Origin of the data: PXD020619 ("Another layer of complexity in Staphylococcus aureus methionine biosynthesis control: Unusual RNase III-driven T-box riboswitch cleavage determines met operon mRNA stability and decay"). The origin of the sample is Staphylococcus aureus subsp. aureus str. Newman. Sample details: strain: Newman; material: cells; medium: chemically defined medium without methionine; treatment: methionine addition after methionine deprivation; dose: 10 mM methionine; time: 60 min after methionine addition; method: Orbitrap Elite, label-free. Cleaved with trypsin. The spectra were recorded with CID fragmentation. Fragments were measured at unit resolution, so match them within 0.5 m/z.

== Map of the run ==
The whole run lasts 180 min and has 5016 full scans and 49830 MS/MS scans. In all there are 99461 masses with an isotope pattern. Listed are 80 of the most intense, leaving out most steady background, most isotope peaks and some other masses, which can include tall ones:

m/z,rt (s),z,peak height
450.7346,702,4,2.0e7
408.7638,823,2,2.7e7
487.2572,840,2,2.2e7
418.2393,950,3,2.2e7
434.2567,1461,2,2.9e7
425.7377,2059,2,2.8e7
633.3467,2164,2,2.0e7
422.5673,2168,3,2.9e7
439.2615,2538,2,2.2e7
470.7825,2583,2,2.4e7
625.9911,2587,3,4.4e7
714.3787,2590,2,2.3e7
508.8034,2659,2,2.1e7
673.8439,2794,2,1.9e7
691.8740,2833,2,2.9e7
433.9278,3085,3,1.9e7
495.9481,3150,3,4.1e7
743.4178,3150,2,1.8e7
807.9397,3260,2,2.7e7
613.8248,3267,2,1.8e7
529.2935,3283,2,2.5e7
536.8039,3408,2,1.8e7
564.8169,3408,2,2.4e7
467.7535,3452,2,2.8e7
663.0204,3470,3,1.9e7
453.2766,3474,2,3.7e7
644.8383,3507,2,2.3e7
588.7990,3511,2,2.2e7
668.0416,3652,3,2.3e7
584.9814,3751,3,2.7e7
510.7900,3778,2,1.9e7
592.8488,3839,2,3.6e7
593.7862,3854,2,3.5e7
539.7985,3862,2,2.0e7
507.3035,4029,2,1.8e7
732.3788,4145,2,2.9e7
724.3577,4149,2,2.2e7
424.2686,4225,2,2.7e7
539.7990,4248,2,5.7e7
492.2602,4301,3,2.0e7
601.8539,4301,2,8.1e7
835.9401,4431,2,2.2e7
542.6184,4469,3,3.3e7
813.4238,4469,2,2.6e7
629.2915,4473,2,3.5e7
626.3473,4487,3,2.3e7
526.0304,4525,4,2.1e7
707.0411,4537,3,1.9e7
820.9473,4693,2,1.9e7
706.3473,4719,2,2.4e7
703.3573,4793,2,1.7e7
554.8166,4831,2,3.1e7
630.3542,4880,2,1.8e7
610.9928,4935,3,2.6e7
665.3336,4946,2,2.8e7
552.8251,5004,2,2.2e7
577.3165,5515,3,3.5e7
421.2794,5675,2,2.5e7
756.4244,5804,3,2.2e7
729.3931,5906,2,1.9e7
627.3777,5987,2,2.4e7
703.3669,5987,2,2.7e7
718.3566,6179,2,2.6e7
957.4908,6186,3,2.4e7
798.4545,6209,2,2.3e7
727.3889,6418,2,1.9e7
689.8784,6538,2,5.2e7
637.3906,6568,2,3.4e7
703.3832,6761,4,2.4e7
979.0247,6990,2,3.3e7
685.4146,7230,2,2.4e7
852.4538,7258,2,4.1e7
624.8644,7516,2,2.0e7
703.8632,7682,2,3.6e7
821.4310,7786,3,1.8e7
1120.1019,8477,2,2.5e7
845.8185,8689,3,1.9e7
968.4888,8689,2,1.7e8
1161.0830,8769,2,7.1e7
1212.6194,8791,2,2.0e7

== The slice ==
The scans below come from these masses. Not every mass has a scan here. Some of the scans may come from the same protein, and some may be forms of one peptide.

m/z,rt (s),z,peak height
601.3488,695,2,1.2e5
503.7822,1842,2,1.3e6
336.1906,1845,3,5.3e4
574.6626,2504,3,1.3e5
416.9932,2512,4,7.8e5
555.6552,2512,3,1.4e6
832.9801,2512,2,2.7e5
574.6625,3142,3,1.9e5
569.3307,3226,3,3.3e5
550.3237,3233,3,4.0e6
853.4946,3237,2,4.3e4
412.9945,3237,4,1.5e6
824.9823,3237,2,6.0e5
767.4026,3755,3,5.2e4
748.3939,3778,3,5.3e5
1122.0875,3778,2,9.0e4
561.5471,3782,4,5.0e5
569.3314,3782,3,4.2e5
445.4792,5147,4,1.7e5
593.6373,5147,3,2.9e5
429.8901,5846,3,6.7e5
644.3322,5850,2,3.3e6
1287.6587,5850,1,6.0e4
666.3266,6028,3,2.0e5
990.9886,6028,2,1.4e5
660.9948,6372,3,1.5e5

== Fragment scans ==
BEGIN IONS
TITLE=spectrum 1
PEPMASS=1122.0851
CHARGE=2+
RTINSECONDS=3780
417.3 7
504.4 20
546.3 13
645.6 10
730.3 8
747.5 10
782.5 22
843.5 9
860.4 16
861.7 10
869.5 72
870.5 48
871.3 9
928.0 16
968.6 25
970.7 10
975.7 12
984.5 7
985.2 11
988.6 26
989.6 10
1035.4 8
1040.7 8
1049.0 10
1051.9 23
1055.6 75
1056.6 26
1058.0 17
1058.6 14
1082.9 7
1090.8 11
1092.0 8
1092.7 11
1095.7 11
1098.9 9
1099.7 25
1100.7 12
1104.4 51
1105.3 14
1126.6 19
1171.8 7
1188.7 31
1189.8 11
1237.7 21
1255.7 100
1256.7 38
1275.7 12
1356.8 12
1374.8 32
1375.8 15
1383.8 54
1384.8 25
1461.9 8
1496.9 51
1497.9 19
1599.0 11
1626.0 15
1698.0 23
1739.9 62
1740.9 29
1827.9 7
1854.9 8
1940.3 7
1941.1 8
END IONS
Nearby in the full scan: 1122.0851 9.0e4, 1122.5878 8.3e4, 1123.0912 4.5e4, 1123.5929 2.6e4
Match: KFIDNELKEASVSHVEIER
Estimated confidence: 99%
Other candidates: none in contention
Source protein: Small ribosomal subunit protein uS3 (rpsC, A6QJ86)
Interpreted peaks:
- 417.3: y3
- 504.4: b4
- 546.3: y4
- 645.6: y5
- 730.3: b6-NH3
- 747.5: b6
- 782.5: y6
- 843.5: b7-NH3
- 860.4: b7
- 869.5: y7
- 870.5: y7+i
- 928.0: y16^2
- 968.6: y8
- 975.7: y17-H2O^2
- 984.5: y17^2
- 988.6: b8
- 989.6: b8+i
- 1055.6: y9
- 1056.6: y9+i
- 1058.0: y18^2
- 1099.7: b9-H2O
- 1100.7: b9-H2O+i
- 1126.6: y10
- 1171.8: b10-NH3
- 1188.7: b10
- 1189.8: b10+i
- 1237.7: y11-H2O
- 1255.7: y11
- 1256.7: y11+i
- 1275.7: b11
- 1356.8: b12-H2O
- 1374.8: b12
- 1375.8: b12+i
- 1383.8: y12
- 1384.8: y12+i
- 1461.9: b13
- 1496.9: y13
- 1497.9: y13+i
- 1599.0: b14
- 1626.0: y14
- 1698.0: b15
- 1739.9: y15
- 1740.9: y15+i
- 1854.9: y16

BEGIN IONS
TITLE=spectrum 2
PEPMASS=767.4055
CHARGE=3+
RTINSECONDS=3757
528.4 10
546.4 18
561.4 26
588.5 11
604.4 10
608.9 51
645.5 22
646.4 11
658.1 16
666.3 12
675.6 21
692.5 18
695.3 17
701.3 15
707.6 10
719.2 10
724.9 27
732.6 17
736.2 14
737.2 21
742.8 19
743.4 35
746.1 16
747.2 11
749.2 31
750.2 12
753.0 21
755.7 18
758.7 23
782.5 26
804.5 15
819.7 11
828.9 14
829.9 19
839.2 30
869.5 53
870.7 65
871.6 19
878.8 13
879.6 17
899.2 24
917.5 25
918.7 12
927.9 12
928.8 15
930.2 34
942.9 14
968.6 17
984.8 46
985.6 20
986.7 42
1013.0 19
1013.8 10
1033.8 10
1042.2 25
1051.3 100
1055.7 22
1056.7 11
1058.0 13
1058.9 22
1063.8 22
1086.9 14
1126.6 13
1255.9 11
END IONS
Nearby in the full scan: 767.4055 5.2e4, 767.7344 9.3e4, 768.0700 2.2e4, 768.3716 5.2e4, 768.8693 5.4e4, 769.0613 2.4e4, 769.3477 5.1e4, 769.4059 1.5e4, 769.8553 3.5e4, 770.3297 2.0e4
Match: [+57.0215]-KFIDNELKEASVSHVEIER
Estimated confidence: 45%
Other candidates: K[+57.0215]FIDNELKEASVSHVEIER (prob. 25%)
Source protein: Small ribosomal subunit protein uS3 (rpsC, A6QJ86), if the peptide is right
Interpreted peaks for the first candidate:
- 528.4: y9^2 or y4-H2O
- 546.4: y4
- 561.4: b4
- 645.5: y5
- 646.4: y5+i
- 692.5: y12^2
- 749.2: y13^2
- 782.5: y6
- 804.5: b6
- 869.5: y7
- 870.7: y15^2
- 917.5: b7
- 918.7: b7+i
- 968.6: y8
- 984.8: y17^2
- 1055.7: y9
- 1056.7: y9+i
- 1063.8: b18^2
- 1126.6: y10

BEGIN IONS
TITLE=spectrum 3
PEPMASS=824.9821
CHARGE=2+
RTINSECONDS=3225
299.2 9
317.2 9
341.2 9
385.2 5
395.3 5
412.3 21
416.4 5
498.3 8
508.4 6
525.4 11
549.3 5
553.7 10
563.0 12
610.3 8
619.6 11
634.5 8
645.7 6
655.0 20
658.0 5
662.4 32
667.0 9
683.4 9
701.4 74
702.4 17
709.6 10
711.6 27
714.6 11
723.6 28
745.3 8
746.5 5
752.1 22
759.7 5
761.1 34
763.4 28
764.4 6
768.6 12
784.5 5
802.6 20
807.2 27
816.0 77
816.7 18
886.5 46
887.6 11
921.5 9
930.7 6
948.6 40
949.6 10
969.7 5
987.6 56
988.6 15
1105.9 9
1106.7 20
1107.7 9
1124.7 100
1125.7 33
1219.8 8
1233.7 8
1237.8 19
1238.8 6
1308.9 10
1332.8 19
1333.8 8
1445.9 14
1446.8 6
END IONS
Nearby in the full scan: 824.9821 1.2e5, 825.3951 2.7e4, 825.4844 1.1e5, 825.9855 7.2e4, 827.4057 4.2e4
Match: INIAIHTGKPGMVIGK
Estimated confidence: 99%
Other candidates: none in contention
Source protein: Small ribosomal subunit protein uS3 (rpsC, A6QJ86)
Interpreted peaks:
- 299.2: y3-H2O
- 317.2: y3
- 341.2: b3
- 395.3: b4-NH3
- 412.3: b4
- 416.4: y4
- 508.4: b5-NH3
- 525.4: b5
- 563.0: y11^2
- 610.3: y12-H2O^2
- 619.6: y12^2
- 634.5: a6
- 655.0: y13^2
- 662.4: b6
- 667.0: b13^2
- 683.4: y7-H2O
- 701.4: y7
- 702.4: y7+i
- 711.6: y14^2
- 723.6: b14^2
- 752.1: b15^2
- 759.7: y15-H2O^2
- 763.4: b7
- 764.4: b7+i
- 768.6: y15^2
- 816.0: parent-H2O^2
- 886.5: y9
- 887.6: y9+i
- 930.7: b9-H2O
- 948.6: b9
- 949.6: b9+i
- 969.7: y10-H2O
- 987.6: y10
- 988.6: y10+i
- 1106.7: y11-H2O
- 1124.7: y11
- 1125.7: y11+i
- 1233.7: b12
- 1237.8: y12
- 1238.8: y12+i
- 1308.9: y13
- 1332.8: b13
- 1333.8: b13+i
- 1445.9: b14
- 1446.8: b14+i

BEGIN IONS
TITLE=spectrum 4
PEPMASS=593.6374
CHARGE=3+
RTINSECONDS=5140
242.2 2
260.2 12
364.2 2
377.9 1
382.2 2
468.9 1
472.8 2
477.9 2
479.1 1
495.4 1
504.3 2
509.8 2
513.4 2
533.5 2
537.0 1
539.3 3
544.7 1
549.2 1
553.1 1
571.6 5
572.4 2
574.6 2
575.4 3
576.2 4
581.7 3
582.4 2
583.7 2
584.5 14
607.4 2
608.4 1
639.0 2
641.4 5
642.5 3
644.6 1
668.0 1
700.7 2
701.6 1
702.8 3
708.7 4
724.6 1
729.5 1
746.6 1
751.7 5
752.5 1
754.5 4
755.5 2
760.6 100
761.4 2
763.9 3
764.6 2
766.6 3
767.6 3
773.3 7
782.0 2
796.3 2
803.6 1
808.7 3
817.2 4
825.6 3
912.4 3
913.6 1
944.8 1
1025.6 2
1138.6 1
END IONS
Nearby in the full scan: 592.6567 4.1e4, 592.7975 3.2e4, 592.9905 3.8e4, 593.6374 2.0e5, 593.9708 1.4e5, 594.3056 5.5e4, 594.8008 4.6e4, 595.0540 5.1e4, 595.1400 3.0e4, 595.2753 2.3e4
Match: YAEKDFASLLHEDLK
Estimated confidence: 99%
Other candidates: none in contention
Source protein: Small ribosomal subunit protein uS3 (rpsC, A6QJ86)
Interpreted peaks:
- 242.2: y2-H2O
- 260.2: y2
- 477.9: y8^2
- 641.4: y5
- 642.5: y5+i
- 702.8: b12^2
- 708.7: y12^2
- 760.6: b13^2
- 773.3: y13^2
- 817.2: b14^2
- 825.6: b7
- 912.4: b8
- 913.6: b8+i

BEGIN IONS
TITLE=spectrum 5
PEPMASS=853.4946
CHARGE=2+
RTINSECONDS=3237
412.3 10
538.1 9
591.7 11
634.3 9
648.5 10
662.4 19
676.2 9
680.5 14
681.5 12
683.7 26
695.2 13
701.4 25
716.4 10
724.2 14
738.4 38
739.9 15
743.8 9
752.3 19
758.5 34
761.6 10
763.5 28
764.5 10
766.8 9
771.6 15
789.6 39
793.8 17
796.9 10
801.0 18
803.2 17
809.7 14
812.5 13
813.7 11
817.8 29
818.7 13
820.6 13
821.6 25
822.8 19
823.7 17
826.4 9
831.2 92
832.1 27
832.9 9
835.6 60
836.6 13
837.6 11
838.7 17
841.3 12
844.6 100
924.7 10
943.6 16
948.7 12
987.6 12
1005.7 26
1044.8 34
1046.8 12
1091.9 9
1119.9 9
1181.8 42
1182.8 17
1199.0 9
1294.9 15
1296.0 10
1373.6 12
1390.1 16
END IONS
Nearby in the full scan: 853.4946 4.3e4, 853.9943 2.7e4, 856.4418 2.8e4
Against scan 3, this peptide measures about 57.03 Da heavier. Recurring here: scan 3's b4, b6, b7 and y7. Shifted by that mass, divided by the ion's charge: scan 3's b9 to 1005.7, y9 to 943.6, y10 to 1044.8, y11 to 1181.8, y11^2 to 591.7.
Match: INIAIHTGK[+57.0215]PGMVIGK
Estimated confidence: 70%
Other candidates: none in contention
Source protein: Small ribosomal subunit protein uS3 (rpsC, A6QJ86), if the peptide is right
Interpreted peaks:
- 412.3: b4
- 591.7: y11^2
- 662.4: b6
- 701.4: y7
- 763.5: b7
- 764.5: b7+i
- 820.6: b8
- 844.6: parent-H2O^2
- 943.6: y9
- 987.6: b9-H2O
- 1005.7: b9
- 1044.8: y10
- 1181.8: y11
- 1182.8: y11+i
- 1294.9: y12
- 1296.0: y12+i

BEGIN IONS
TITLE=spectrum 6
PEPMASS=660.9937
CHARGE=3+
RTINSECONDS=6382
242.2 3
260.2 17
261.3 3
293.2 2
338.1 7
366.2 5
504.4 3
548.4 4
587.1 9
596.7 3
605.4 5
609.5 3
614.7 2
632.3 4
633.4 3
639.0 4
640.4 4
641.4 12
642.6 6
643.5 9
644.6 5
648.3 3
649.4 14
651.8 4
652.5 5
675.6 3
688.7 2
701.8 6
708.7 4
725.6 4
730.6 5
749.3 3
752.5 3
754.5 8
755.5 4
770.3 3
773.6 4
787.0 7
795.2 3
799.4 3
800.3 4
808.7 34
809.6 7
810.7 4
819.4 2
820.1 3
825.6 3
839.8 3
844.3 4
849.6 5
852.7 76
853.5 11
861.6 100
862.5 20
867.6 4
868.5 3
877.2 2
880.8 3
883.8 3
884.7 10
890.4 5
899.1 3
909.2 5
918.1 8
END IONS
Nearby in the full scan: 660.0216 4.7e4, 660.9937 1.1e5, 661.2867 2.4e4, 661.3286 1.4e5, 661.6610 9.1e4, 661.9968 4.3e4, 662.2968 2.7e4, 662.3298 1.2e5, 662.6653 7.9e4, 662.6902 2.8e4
Against scan 4, this peptide measures about 202.07 Da heavier. Recurring here: scan 4's y2 and y5. Moved by the same mass, divided by the ion's charge: that scan's b13^2 to 861.6 (b14^2 here).
Match: W[+15.9949]YAEKDFASLLHEDLK
Estimated confidence: 90%
Other candidates: none in contention
Source protein: Small ribosomal subunit protein uS3 (rpsC, A6QJ86)
Interpreted peaks:
- 260.2: y2
- 366.2: b2
- 587.1: y10^2
- 641.4: y5
- 754.5: y6
- 755.5: y6+i
- 808.7: y14^2
- 852.7: b14-H2O^2
- 861.6: b14^2
- 867.6: y7
- 868.5: y7+i

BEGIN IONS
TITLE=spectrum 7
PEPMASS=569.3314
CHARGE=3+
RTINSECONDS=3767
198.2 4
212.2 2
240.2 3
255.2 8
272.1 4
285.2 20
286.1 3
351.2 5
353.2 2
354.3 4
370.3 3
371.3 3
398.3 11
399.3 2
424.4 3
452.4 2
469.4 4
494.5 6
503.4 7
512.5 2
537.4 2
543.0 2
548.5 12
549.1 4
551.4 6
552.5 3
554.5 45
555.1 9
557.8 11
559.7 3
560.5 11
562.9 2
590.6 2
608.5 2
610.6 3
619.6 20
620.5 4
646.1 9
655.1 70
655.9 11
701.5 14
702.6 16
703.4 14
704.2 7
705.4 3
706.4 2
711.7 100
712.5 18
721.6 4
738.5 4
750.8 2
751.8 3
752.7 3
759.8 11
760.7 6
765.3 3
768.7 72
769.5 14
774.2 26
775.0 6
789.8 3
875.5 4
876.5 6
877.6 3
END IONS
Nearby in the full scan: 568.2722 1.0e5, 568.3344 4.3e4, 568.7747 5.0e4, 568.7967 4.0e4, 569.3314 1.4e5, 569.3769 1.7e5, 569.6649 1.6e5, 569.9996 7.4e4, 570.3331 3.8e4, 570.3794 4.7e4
Relative to scan 3, the neutral mass is about 57.02 Da heavier. The peaks in common include that scan's y7, y11^2, y12^2, y13^2, y14^2 and y15^2. Shifted by that mass: scan 3's b3 to 398.3, b4 to 469.4.
Match: [+57.0215]-INIAIHTGKPGMVIGK
Estimated confidence: 75%
Other candidates: none in contention
Source protein: Small ribosomal subunit protein uS3 (rpsC, A6QJ86), if the peptide is right
Interpreted peaks:
- 285.2: b2
- 398.3: b3
- 469.4: b4
- 503.4: b9^2
- 562.9: y11^2
- 619.6: y12^2
- 646.1: b12^2 or y13-H2O^2
- 655.1: y13^2
- 701.5: y7
- 702.6: y14-H2O^2 or b6-NH3
- 711.7: y14^2
- 768.7: y15^2

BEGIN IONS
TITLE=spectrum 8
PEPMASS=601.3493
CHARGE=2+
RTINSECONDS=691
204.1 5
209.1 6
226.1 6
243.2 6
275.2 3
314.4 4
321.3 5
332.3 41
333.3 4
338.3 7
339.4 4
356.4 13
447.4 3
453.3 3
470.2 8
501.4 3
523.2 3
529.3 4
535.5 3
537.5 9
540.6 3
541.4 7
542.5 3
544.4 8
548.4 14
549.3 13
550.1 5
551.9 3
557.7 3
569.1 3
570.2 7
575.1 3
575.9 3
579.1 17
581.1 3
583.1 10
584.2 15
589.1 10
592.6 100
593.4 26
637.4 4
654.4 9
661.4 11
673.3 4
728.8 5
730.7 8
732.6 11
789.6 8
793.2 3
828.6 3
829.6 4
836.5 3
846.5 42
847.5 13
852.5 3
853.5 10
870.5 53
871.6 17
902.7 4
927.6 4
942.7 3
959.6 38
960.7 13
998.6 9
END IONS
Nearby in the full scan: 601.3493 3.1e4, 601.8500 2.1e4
Match: not identified

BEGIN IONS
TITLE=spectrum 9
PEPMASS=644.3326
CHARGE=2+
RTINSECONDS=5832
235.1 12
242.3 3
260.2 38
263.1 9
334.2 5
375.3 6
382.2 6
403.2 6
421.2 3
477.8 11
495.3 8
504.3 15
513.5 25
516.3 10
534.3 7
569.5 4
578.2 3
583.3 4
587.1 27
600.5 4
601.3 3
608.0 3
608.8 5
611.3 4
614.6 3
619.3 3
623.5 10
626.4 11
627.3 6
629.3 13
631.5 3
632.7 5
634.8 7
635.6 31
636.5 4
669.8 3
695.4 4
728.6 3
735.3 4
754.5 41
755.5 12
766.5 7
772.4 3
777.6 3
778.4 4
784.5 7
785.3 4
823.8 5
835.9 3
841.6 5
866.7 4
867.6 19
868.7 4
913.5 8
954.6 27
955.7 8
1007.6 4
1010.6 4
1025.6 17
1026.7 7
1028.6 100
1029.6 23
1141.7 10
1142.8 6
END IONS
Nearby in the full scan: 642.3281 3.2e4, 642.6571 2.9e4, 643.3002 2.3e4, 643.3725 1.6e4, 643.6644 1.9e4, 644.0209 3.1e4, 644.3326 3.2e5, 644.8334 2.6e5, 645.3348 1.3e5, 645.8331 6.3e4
Against scan 4, this peptide measures about 491.24 Da lighter. Recurring here: that scan's y2 and y8^2. Moved by the same mass: scan 4's b7 to 334.2 (b3 here), b8 to 421.2 (b4 here).
Match: DFASLLHEDLK
Estimated confidence: 99%
Other candidates: none in contention
Source protein: Small ribosomal subunit protein uS3 (rpsC, A6QJ86)
Interpreted peaks:
- 235.1: a2
- 242.3: y2-H2O
- 260.2: y2
- 263.1: b2
- 334.2: b3
- 375.3: y3
- 403.2: b4-H2O
- 421.2: b4
- 477.8: y8^2
- 504.3: y4
- 513.5: y9^2
- 516.3: b5-H2O
- 534.3: b5
- 587.1: y10^2
- 623.5: y5-H2O
- 635.6: parent-H2O^2
- 754.5: y6
- 755.5: y6+i
- 766.5: b7-H2O
- 784.5: b7
- 785.3: b7+i
- 867.6: y7
- 868.7: y7+i
- 913.5: b8
- 954.6: y8
- 955.7: y8+i
- 1007.6: y9-H2O
- 1010.6: b9-H2O
- 1025.6: y9
- 1026.7: y9+i
- 1028.6: b9
- 1029.6: b9+i
- 1141.7: b10
- 1142.8: b10+i

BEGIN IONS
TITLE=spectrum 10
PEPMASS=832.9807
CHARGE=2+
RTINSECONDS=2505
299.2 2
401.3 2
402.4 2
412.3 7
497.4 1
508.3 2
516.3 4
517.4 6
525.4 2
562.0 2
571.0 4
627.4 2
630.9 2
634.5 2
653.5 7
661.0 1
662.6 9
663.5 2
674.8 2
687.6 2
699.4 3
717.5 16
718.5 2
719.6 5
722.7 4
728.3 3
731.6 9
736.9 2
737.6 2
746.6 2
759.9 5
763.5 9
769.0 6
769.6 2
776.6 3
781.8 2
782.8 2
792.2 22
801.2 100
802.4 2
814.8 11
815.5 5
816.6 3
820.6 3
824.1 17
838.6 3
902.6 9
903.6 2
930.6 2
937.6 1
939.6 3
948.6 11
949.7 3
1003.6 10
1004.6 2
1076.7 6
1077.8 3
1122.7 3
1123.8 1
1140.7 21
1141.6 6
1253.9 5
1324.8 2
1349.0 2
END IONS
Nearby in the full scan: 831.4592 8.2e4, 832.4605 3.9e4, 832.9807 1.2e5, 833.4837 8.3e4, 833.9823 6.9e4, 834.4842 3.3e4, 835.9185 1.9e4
Relative to scan 3, this peptide measures about 16.00 Da heavier. Shared peaks include that scan's b4, b5, b6, b7 and b9. Moved by the same mass, divided by the ion's charge: that scan's b14^2 to 731.6, y7 to 717.5, y9 to 902.6, y10 to 1003.6, y11 to 1140.7.
Match: INIAIHTGKPGM[+15.9949]VIGK
Estimated confidence: 99%
Other candidates: none in contention
Source protein: Small ribosomal subunit protein uS3 (rpsC, A6QJ86)
Interpreted peaks:
- 299.2: y3-H2O
- 412.3: b4
- 497.4: a5
- 508.3: b5-NH3
- 525.4: b5
- 571.0: y11^2
- 627.4: y12^2
- 634.5: a6
- 662.6: b6
- 663.5: b6+i
- 699.4: y7-H2O
- 717.5: y7
- 718.5: y7+i
- 719.6: y14^2
- 731.6: b14^2
- 763.5: b7
- 776.6: y15^2
- 802.4: b8-H2O
- 820.6: b8
- 824.1: parent-H2O^2
- 902.6: y9
- 903.6: y9+i
- 930.6: b9-H2O
- 948.6: b9
- 949.7: b9+i
- 1003.6: y10
- 1004.6: y10+i
- 1122.7: y11-H2O
- 1123.8: y11-H2O+i
- 1140.7: y11
- 1141.6: y11+i
- 1253.9: y12
- 1324.8: y13

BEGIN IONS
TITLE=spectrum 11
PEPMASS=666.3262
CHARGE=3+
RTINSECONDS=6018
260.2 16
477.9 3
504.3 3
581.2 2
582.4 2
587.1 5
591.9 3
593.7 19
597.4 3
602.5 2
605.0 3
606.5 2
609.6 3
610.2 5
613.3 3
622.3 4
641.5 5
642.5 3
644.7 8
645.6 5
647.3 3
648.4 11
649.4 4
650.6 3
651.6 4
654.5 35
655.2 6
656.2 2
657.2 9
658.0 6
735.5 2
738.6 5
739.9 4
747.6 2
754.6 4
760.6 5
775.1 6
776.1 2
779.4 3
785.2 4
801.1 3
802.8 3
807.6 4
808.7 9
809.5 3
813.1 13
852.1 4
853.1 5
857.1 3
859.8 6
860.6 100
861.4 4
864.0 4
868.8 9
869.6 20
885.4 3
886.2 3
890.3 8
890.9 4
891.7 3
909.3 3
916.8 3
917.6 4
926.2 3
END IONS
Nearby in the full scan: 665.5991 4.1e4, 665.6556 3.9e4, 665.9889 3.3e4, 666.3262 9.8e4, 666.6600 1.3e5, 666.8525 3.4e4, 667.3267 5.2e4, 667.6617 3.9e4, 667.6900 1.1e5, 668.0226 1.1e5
Compared with scan 6, the neutral mass is about 16.00 Da heavier. The peaks in common include that scan's y2 and y14^2. Shifted by that mass, divided by the ion's charge: scan 6's b14^2 to 869.6.
Match: W[+31.9898]YAEKDFASLLHEDLK
Estimated confidence: 90%
Other candidates: none in contention
Source protein: Small ribosomal subunit protein uS3 (rpsC, A6QJ86)
Interpreted peaks:
- 260.2: y2
- 593.7: y15^3
- 644.7: y11^2
- 808.7: y14^2
- 860.6: b14-H2O^2
- 869.6: b14^2
- 890.3: y15^2

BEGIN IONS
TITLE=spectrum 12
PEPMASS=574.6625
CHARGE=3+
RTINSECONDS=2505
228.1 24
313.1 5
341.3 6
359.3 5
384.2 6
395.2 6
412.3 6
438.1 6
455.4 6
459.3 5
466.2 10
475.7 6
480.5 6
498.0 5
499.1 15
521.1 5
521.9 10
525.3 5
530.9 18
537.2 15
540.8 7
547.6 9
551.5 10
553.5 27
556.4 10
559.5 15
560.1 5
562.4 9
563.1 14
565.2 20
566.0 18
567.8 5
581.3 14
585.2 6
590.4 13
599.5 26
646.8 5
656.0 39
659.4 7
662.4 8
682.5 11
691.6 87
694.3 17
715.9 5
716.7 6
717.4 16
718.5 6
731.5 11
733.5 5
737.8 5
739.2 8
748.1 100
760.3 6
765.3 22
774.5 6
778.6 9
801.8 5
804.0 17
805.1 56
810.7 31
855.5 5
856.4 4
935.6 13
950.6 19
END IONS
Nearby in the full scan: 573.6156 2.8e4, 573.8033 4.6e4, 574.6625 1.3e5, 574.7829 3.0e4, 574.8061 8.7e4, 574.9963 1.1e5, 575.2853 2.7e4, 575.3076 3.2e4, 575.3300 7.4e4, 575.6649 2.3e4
Match: INIAIHTGK[+57.0215]PGM[+15.9949]VIGK
Estimated confidence: 40%
Other candidates: INIAIHTGK[+57.0215]P[+15.9949]GMVIGK (prob. 30%)
Source protein: Small ribosomal subunit protein uS3 (rpsC, A6QJ86), if the peptide is right
Interpreted peaks for the first candidate:
- 228.1: b2
- 313.1: a3
- 341.3: b3
- 395.2: b4-NH3
- 412.3: b4
- 480.5: y9^2
- 499.1: y14^3
- 521.9: y10-H2O^2
- 525.3: b5
- 530.9: y10^2
- 537.2: y15^3
- 563.1: y5
- 590.4: y11-H2O^2
- 599.5: y11^2
- 656.0: y12^2
- 662.4: b6
- 682.5: y13-H2O^2
- 691.6: y13^2
- 694.3: b13-H2O^2
- 717.4: y7
- 718.5: y7+i
- 748.1: y14^2
- 805.1: y15^2

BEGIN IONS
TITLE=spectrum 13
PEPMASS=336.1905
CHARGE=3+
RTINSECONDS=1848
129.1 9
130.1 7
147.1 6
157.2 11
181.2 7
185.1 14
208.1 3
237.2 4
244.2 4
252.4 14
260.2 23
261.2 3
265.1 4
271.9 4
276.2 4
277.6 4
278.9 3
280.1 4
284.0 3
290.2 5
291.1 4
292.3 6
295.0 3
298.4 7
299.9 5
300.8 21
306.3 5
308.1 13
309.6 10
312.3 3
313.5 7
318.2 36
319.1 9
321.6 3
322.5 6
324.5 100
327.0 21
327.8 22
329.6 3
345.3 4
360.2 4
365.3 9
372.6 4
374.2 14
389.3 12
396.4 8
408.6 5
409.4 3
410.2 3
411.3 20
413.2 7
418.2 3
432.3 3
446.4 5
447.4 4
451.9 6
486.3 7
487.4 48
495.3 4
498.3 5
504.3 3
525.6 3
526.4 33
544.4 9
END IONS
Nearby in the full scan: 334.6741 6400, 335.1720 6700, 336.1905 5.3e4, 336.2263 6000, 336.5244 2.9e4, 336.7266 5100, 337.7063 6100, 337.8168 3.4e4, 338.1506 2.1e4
Against scan 1, this peptide measures about 1236.61 Da lighter. The peaks in common include scan 1's b4. Moved by the same mass: scan 1's y12 to 147.1 (y1 here), y13 to 260.2 (y2 here).
Match: KFIDNELK
Estimated confidence: 99%
Other candidates: none in contention
Source protein: Small ribosomal subunit protein uS3 (rpsC, A6QJ86)
Interpreted peaks:
- 129.1: y1-H2O
- 147.1: y1
- 252.4: y4^2
- 260.2: y2
- 276.2: b2
- 300.8: b5-H2O^2 or y5-H2O^2
- 309.6: y5^2 or b5^2
- 365.3: b6-H2O^2
- 374.2: b6^2
- 389.3: y3 or b3
- 504.3: b4

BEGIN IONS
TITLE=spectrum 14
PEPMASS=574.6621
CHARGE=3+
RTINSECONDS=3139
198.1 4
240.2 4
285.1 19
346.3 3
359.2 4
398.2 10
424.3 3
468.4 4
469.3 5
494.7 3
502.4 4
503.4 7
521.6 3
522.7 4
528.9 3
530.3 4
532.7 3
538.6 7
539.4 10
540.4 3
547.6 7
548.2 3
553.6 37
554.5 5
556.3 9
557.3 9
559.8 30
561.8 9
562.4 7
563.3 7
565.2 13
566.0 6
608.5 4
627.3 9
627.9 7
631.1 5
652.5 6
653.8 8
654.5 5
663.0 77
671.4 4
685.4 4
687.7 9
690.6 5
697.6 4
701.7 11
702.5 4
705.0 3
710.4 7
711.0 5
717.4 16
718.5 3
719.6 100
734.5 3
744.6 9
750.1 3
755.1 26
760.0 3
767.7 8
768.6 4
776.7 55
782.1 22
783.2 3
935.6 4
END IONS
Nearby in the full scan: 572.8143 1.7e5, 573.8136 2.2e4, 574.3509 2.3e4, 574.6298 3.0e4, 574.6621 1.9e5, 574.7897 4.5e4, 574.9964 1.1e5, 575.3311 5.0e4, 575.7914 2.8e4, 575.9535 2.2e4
Against scan 10, this peptide measures about 57.02 Da heavier. Recurring here: that scan's y7, y12^2, y14^2 and y15^2. Moved by the same mass, divided by the ion's charge: scan 10's b4 to 469.3, b14^2 to 760.0.
Match: [+57.0215]-INIAIHTGKP[+15.9949]GMVIGK
Estimated confidence: 65%
Other candidates: [+57.0215]-INIAIHTGKPGM[+15.9949]VIGK (prob. 25%)
Source protein: Small ribosomal subunit protein uS3 (rpsC, A6QJ86)
Interpreted peaks for the first candidate:
- 285.1: b2
- 398.2: b3
- 469.3: b4
- 502.4: y10^2
- 503.4: b9^2
- 559.8: b10^2
- 561.8: y11-H2O^2
- 627.3: y12^2
- 663.0: y13^2
- 717.4: y7
- 718.5: y7+i
- 719.6: y14^2
- 760.0: b14^2
- 776.7: y15^2

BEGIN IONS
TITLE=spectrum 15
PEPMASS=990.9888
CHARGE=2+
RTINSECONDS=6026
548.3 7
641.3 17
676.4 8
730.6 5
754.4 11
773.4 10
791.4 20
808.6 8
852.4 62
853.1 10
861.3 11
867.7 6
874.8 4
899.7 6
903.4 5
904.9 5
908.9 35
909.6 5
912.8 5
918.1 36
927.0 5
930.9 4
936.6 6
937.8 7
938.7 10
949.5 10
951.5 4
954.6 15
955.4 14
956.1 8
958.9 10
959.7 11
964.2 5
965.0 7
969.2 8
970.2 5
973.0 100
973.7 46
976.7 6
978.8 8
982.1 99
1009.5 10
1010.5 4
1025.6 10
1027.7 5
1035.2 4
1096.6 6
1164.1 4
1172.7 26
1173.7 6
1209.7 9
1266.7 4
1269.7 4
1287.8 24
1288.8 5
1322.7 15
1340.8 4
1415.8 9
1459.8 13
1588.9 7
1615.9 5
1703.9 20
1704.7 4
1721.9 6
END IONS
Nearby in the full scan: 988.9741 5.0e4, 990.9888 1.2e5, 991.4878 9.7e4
The same neutral mass as scan 6, in a different charge state, but 6 min earlier. Recurring here: that scan's y5, y6, y7 and y14^2.
Match: W[+15.9949]YAEKDFASLLHEDLK
Estimated confidence: 75%
Other candidates: none in contention
Source protein: Small ribosomal subunit protein uS3 (rpsC, A6QJ86), if the peptide is right
Interpreted peaks:
- 548.3: b4-H2O
- 641.3: y5
- 676.4: b5-H2O
- 754.4: y6
- 791.4: b6-H2O
- 808.6: y14^2
- 852.4: b14-H2O^2
- 867.7: y7
- 918.1: b15^2
- 936.6: y8-H2O
- 954.6: y8
- 982.1: parent-H2O^2
- 1009.5: b8-H2O
- 1025.6: y9
- 1096.6: b9-H2O
- 1172.7: y10
- 1173.7: y10+i
- 1209.7: b10-H2O
- 1269.7: y11-H2O
- 1287.8: y11
- 1288.8: y11+i
- 1322.7: b11-H2O
- 1340.8: b11
- 1415.8: y12
- 1459.8: b12-H2O
- 1615.9: y14
- 1703.9: b14-H2O
- 1721.9: b14

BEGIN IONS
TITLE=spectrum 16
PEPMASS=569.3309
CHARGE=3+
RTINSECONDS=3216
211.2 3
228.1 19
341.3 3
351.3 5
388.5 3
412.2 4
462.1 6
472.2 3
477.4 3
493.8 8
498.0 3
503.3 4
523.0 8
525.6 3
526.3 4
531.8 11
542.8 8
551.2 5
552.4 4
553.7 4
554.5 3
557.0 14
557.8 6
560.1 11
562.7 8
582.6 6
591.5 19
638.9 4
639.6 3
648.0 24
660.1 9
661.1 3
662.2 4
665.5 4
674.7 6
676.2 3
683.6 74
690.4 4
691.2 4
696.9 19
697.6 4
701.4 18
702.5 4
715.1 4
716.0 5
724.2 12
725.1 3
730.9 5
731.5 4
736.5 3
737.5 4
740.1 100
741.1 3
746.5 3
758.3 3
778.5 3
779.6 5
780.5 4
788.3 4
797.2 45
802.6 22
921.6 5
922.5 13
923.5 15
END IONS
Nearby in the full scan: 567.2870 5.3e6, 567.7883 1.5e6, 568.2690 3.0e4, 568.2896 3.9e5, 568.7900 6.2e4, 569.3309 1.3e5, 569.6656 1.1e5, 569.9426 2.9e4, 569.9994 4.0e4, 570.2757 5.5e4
Compared with scan 3, this peptide measures about 57.02 Da heavier. Shared peaks include scan 3's b3, b4 and y7. Moved by the same mass, divided by the ion's charge: scan 3's y11^2 to 591.5, y12^2 to 648.0, y13^2 to 683.6, y14^2 to 740.1, y15^2 to 797.2.
Match: INIAIHTGK[+57.0215]PGMVIGK
Estimated confidence: 65%
Other candidates: none in contention
Source protein: Small ribosomal subunit protein uS3 (rpsC, A6QJ86), if the peptide is right
Interpreted peaks:
- 228.1: b2
- 341.3: b3
- 412.2: b4
- 523.0: y10^2
- 531.8: y15^3
- 591.5: y11^2
- 648.0: y12^2
- 683.6: y13^2
- 701.4: y7
- 702.5: y7+i
- 740.1: y14^2
- 797.2: y15^2

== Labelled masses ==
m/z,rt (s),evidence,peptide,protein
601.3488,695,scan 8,not assigned,-
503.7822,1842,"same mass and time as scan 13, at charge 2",KFIDNELK,rpsC
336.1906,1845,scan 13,KFIDNELK,rpsC
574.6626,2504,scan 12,INIAIHTGK[+57.0215]PGM[+15.9949]VIGK (only a guess),"rpsC, if the peptide is right"
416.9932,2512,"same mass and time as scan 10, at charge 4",INIAIHTGKPGM[+15.9949]VIGK,rpsC
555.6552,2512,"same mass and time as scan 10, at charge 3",INIAIHTGKPGM[+15.9949]VIGK,rpsC
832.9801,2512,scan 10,INIAIHTGKPGM[+15.9949]VIGK,rpsC
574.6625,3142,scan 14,[+57.0215]-INIAIHTGKP[+15.9949]GMVIGK (site uncertain),rpsC
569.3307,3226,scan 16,INIAIHTGK[+57.0215]PGMVIGK (uncertain),"rpsC, if the peptide is right"
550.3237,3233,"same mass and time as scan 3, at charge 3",INIAIHTGKPGMVIGK,rpsC
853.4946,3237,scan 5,INIAIHTGK[+57.0215]PGMVIGK (uncertain),"rpsC, if the peptide is right"
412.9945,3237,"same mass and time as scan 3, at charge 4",INIAIHTGKPGMVIGK,rpsC
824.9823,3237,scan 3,INIAIHTGKPGMVIGK,rpsC
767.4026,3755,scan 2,[+57.0215]-KFIDNELKEASVSHVEIER (only a guess),"rpsC, if the peptide is right"
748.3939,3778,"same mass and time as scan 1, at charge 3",KFIDNELKEASVSHVEIER,rpsC
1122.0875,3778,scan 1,KFIDNELKEASVSHVEIER,rpsC
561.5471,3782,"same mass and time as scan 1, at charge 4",KFIDNELKEASVSHVEIER,rpsC
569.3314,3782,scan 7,[+57.0215]-INIAIHTGKPGMVIGK (uncertain),"rpsC, if the peptide is right"
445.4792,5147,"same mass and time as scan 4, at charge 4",YAEKDFASLLHEDLK,rpsC
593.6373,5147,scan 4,YAEKDFASLLHEDLK,rpsC
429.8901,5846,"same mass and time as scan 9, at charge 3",DFASLLHEDLK,rpsC
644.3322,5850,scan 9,DFASLLHEDLK,rpsC
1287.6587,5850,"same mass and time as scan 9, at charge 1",DFASLLHEDLK,rpsC
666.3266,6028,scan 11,W[+31.9898]YAEKDFASLLHEDLK,rpsC
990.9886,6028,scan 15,W[+15.9949]YAEKDFASLLHEDLK (uncertain),"rpsC, if the peptide is right"
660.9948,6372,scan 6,W[+15.9949]YAEKDFASLLHEDLK,rpsC

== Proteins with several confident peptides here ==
- Scans 1, 3, 4, 6, 9, 10, 11, 13 and 14: 6 peptides of Small ribosomal subunit protein uS3 (rpsC, A6QJ86). These scans cover residues 22-37, 40-58 and 63-78 of its 217 residues. Scans 2, 5, 7, 12, 15 and 16 may belong here too.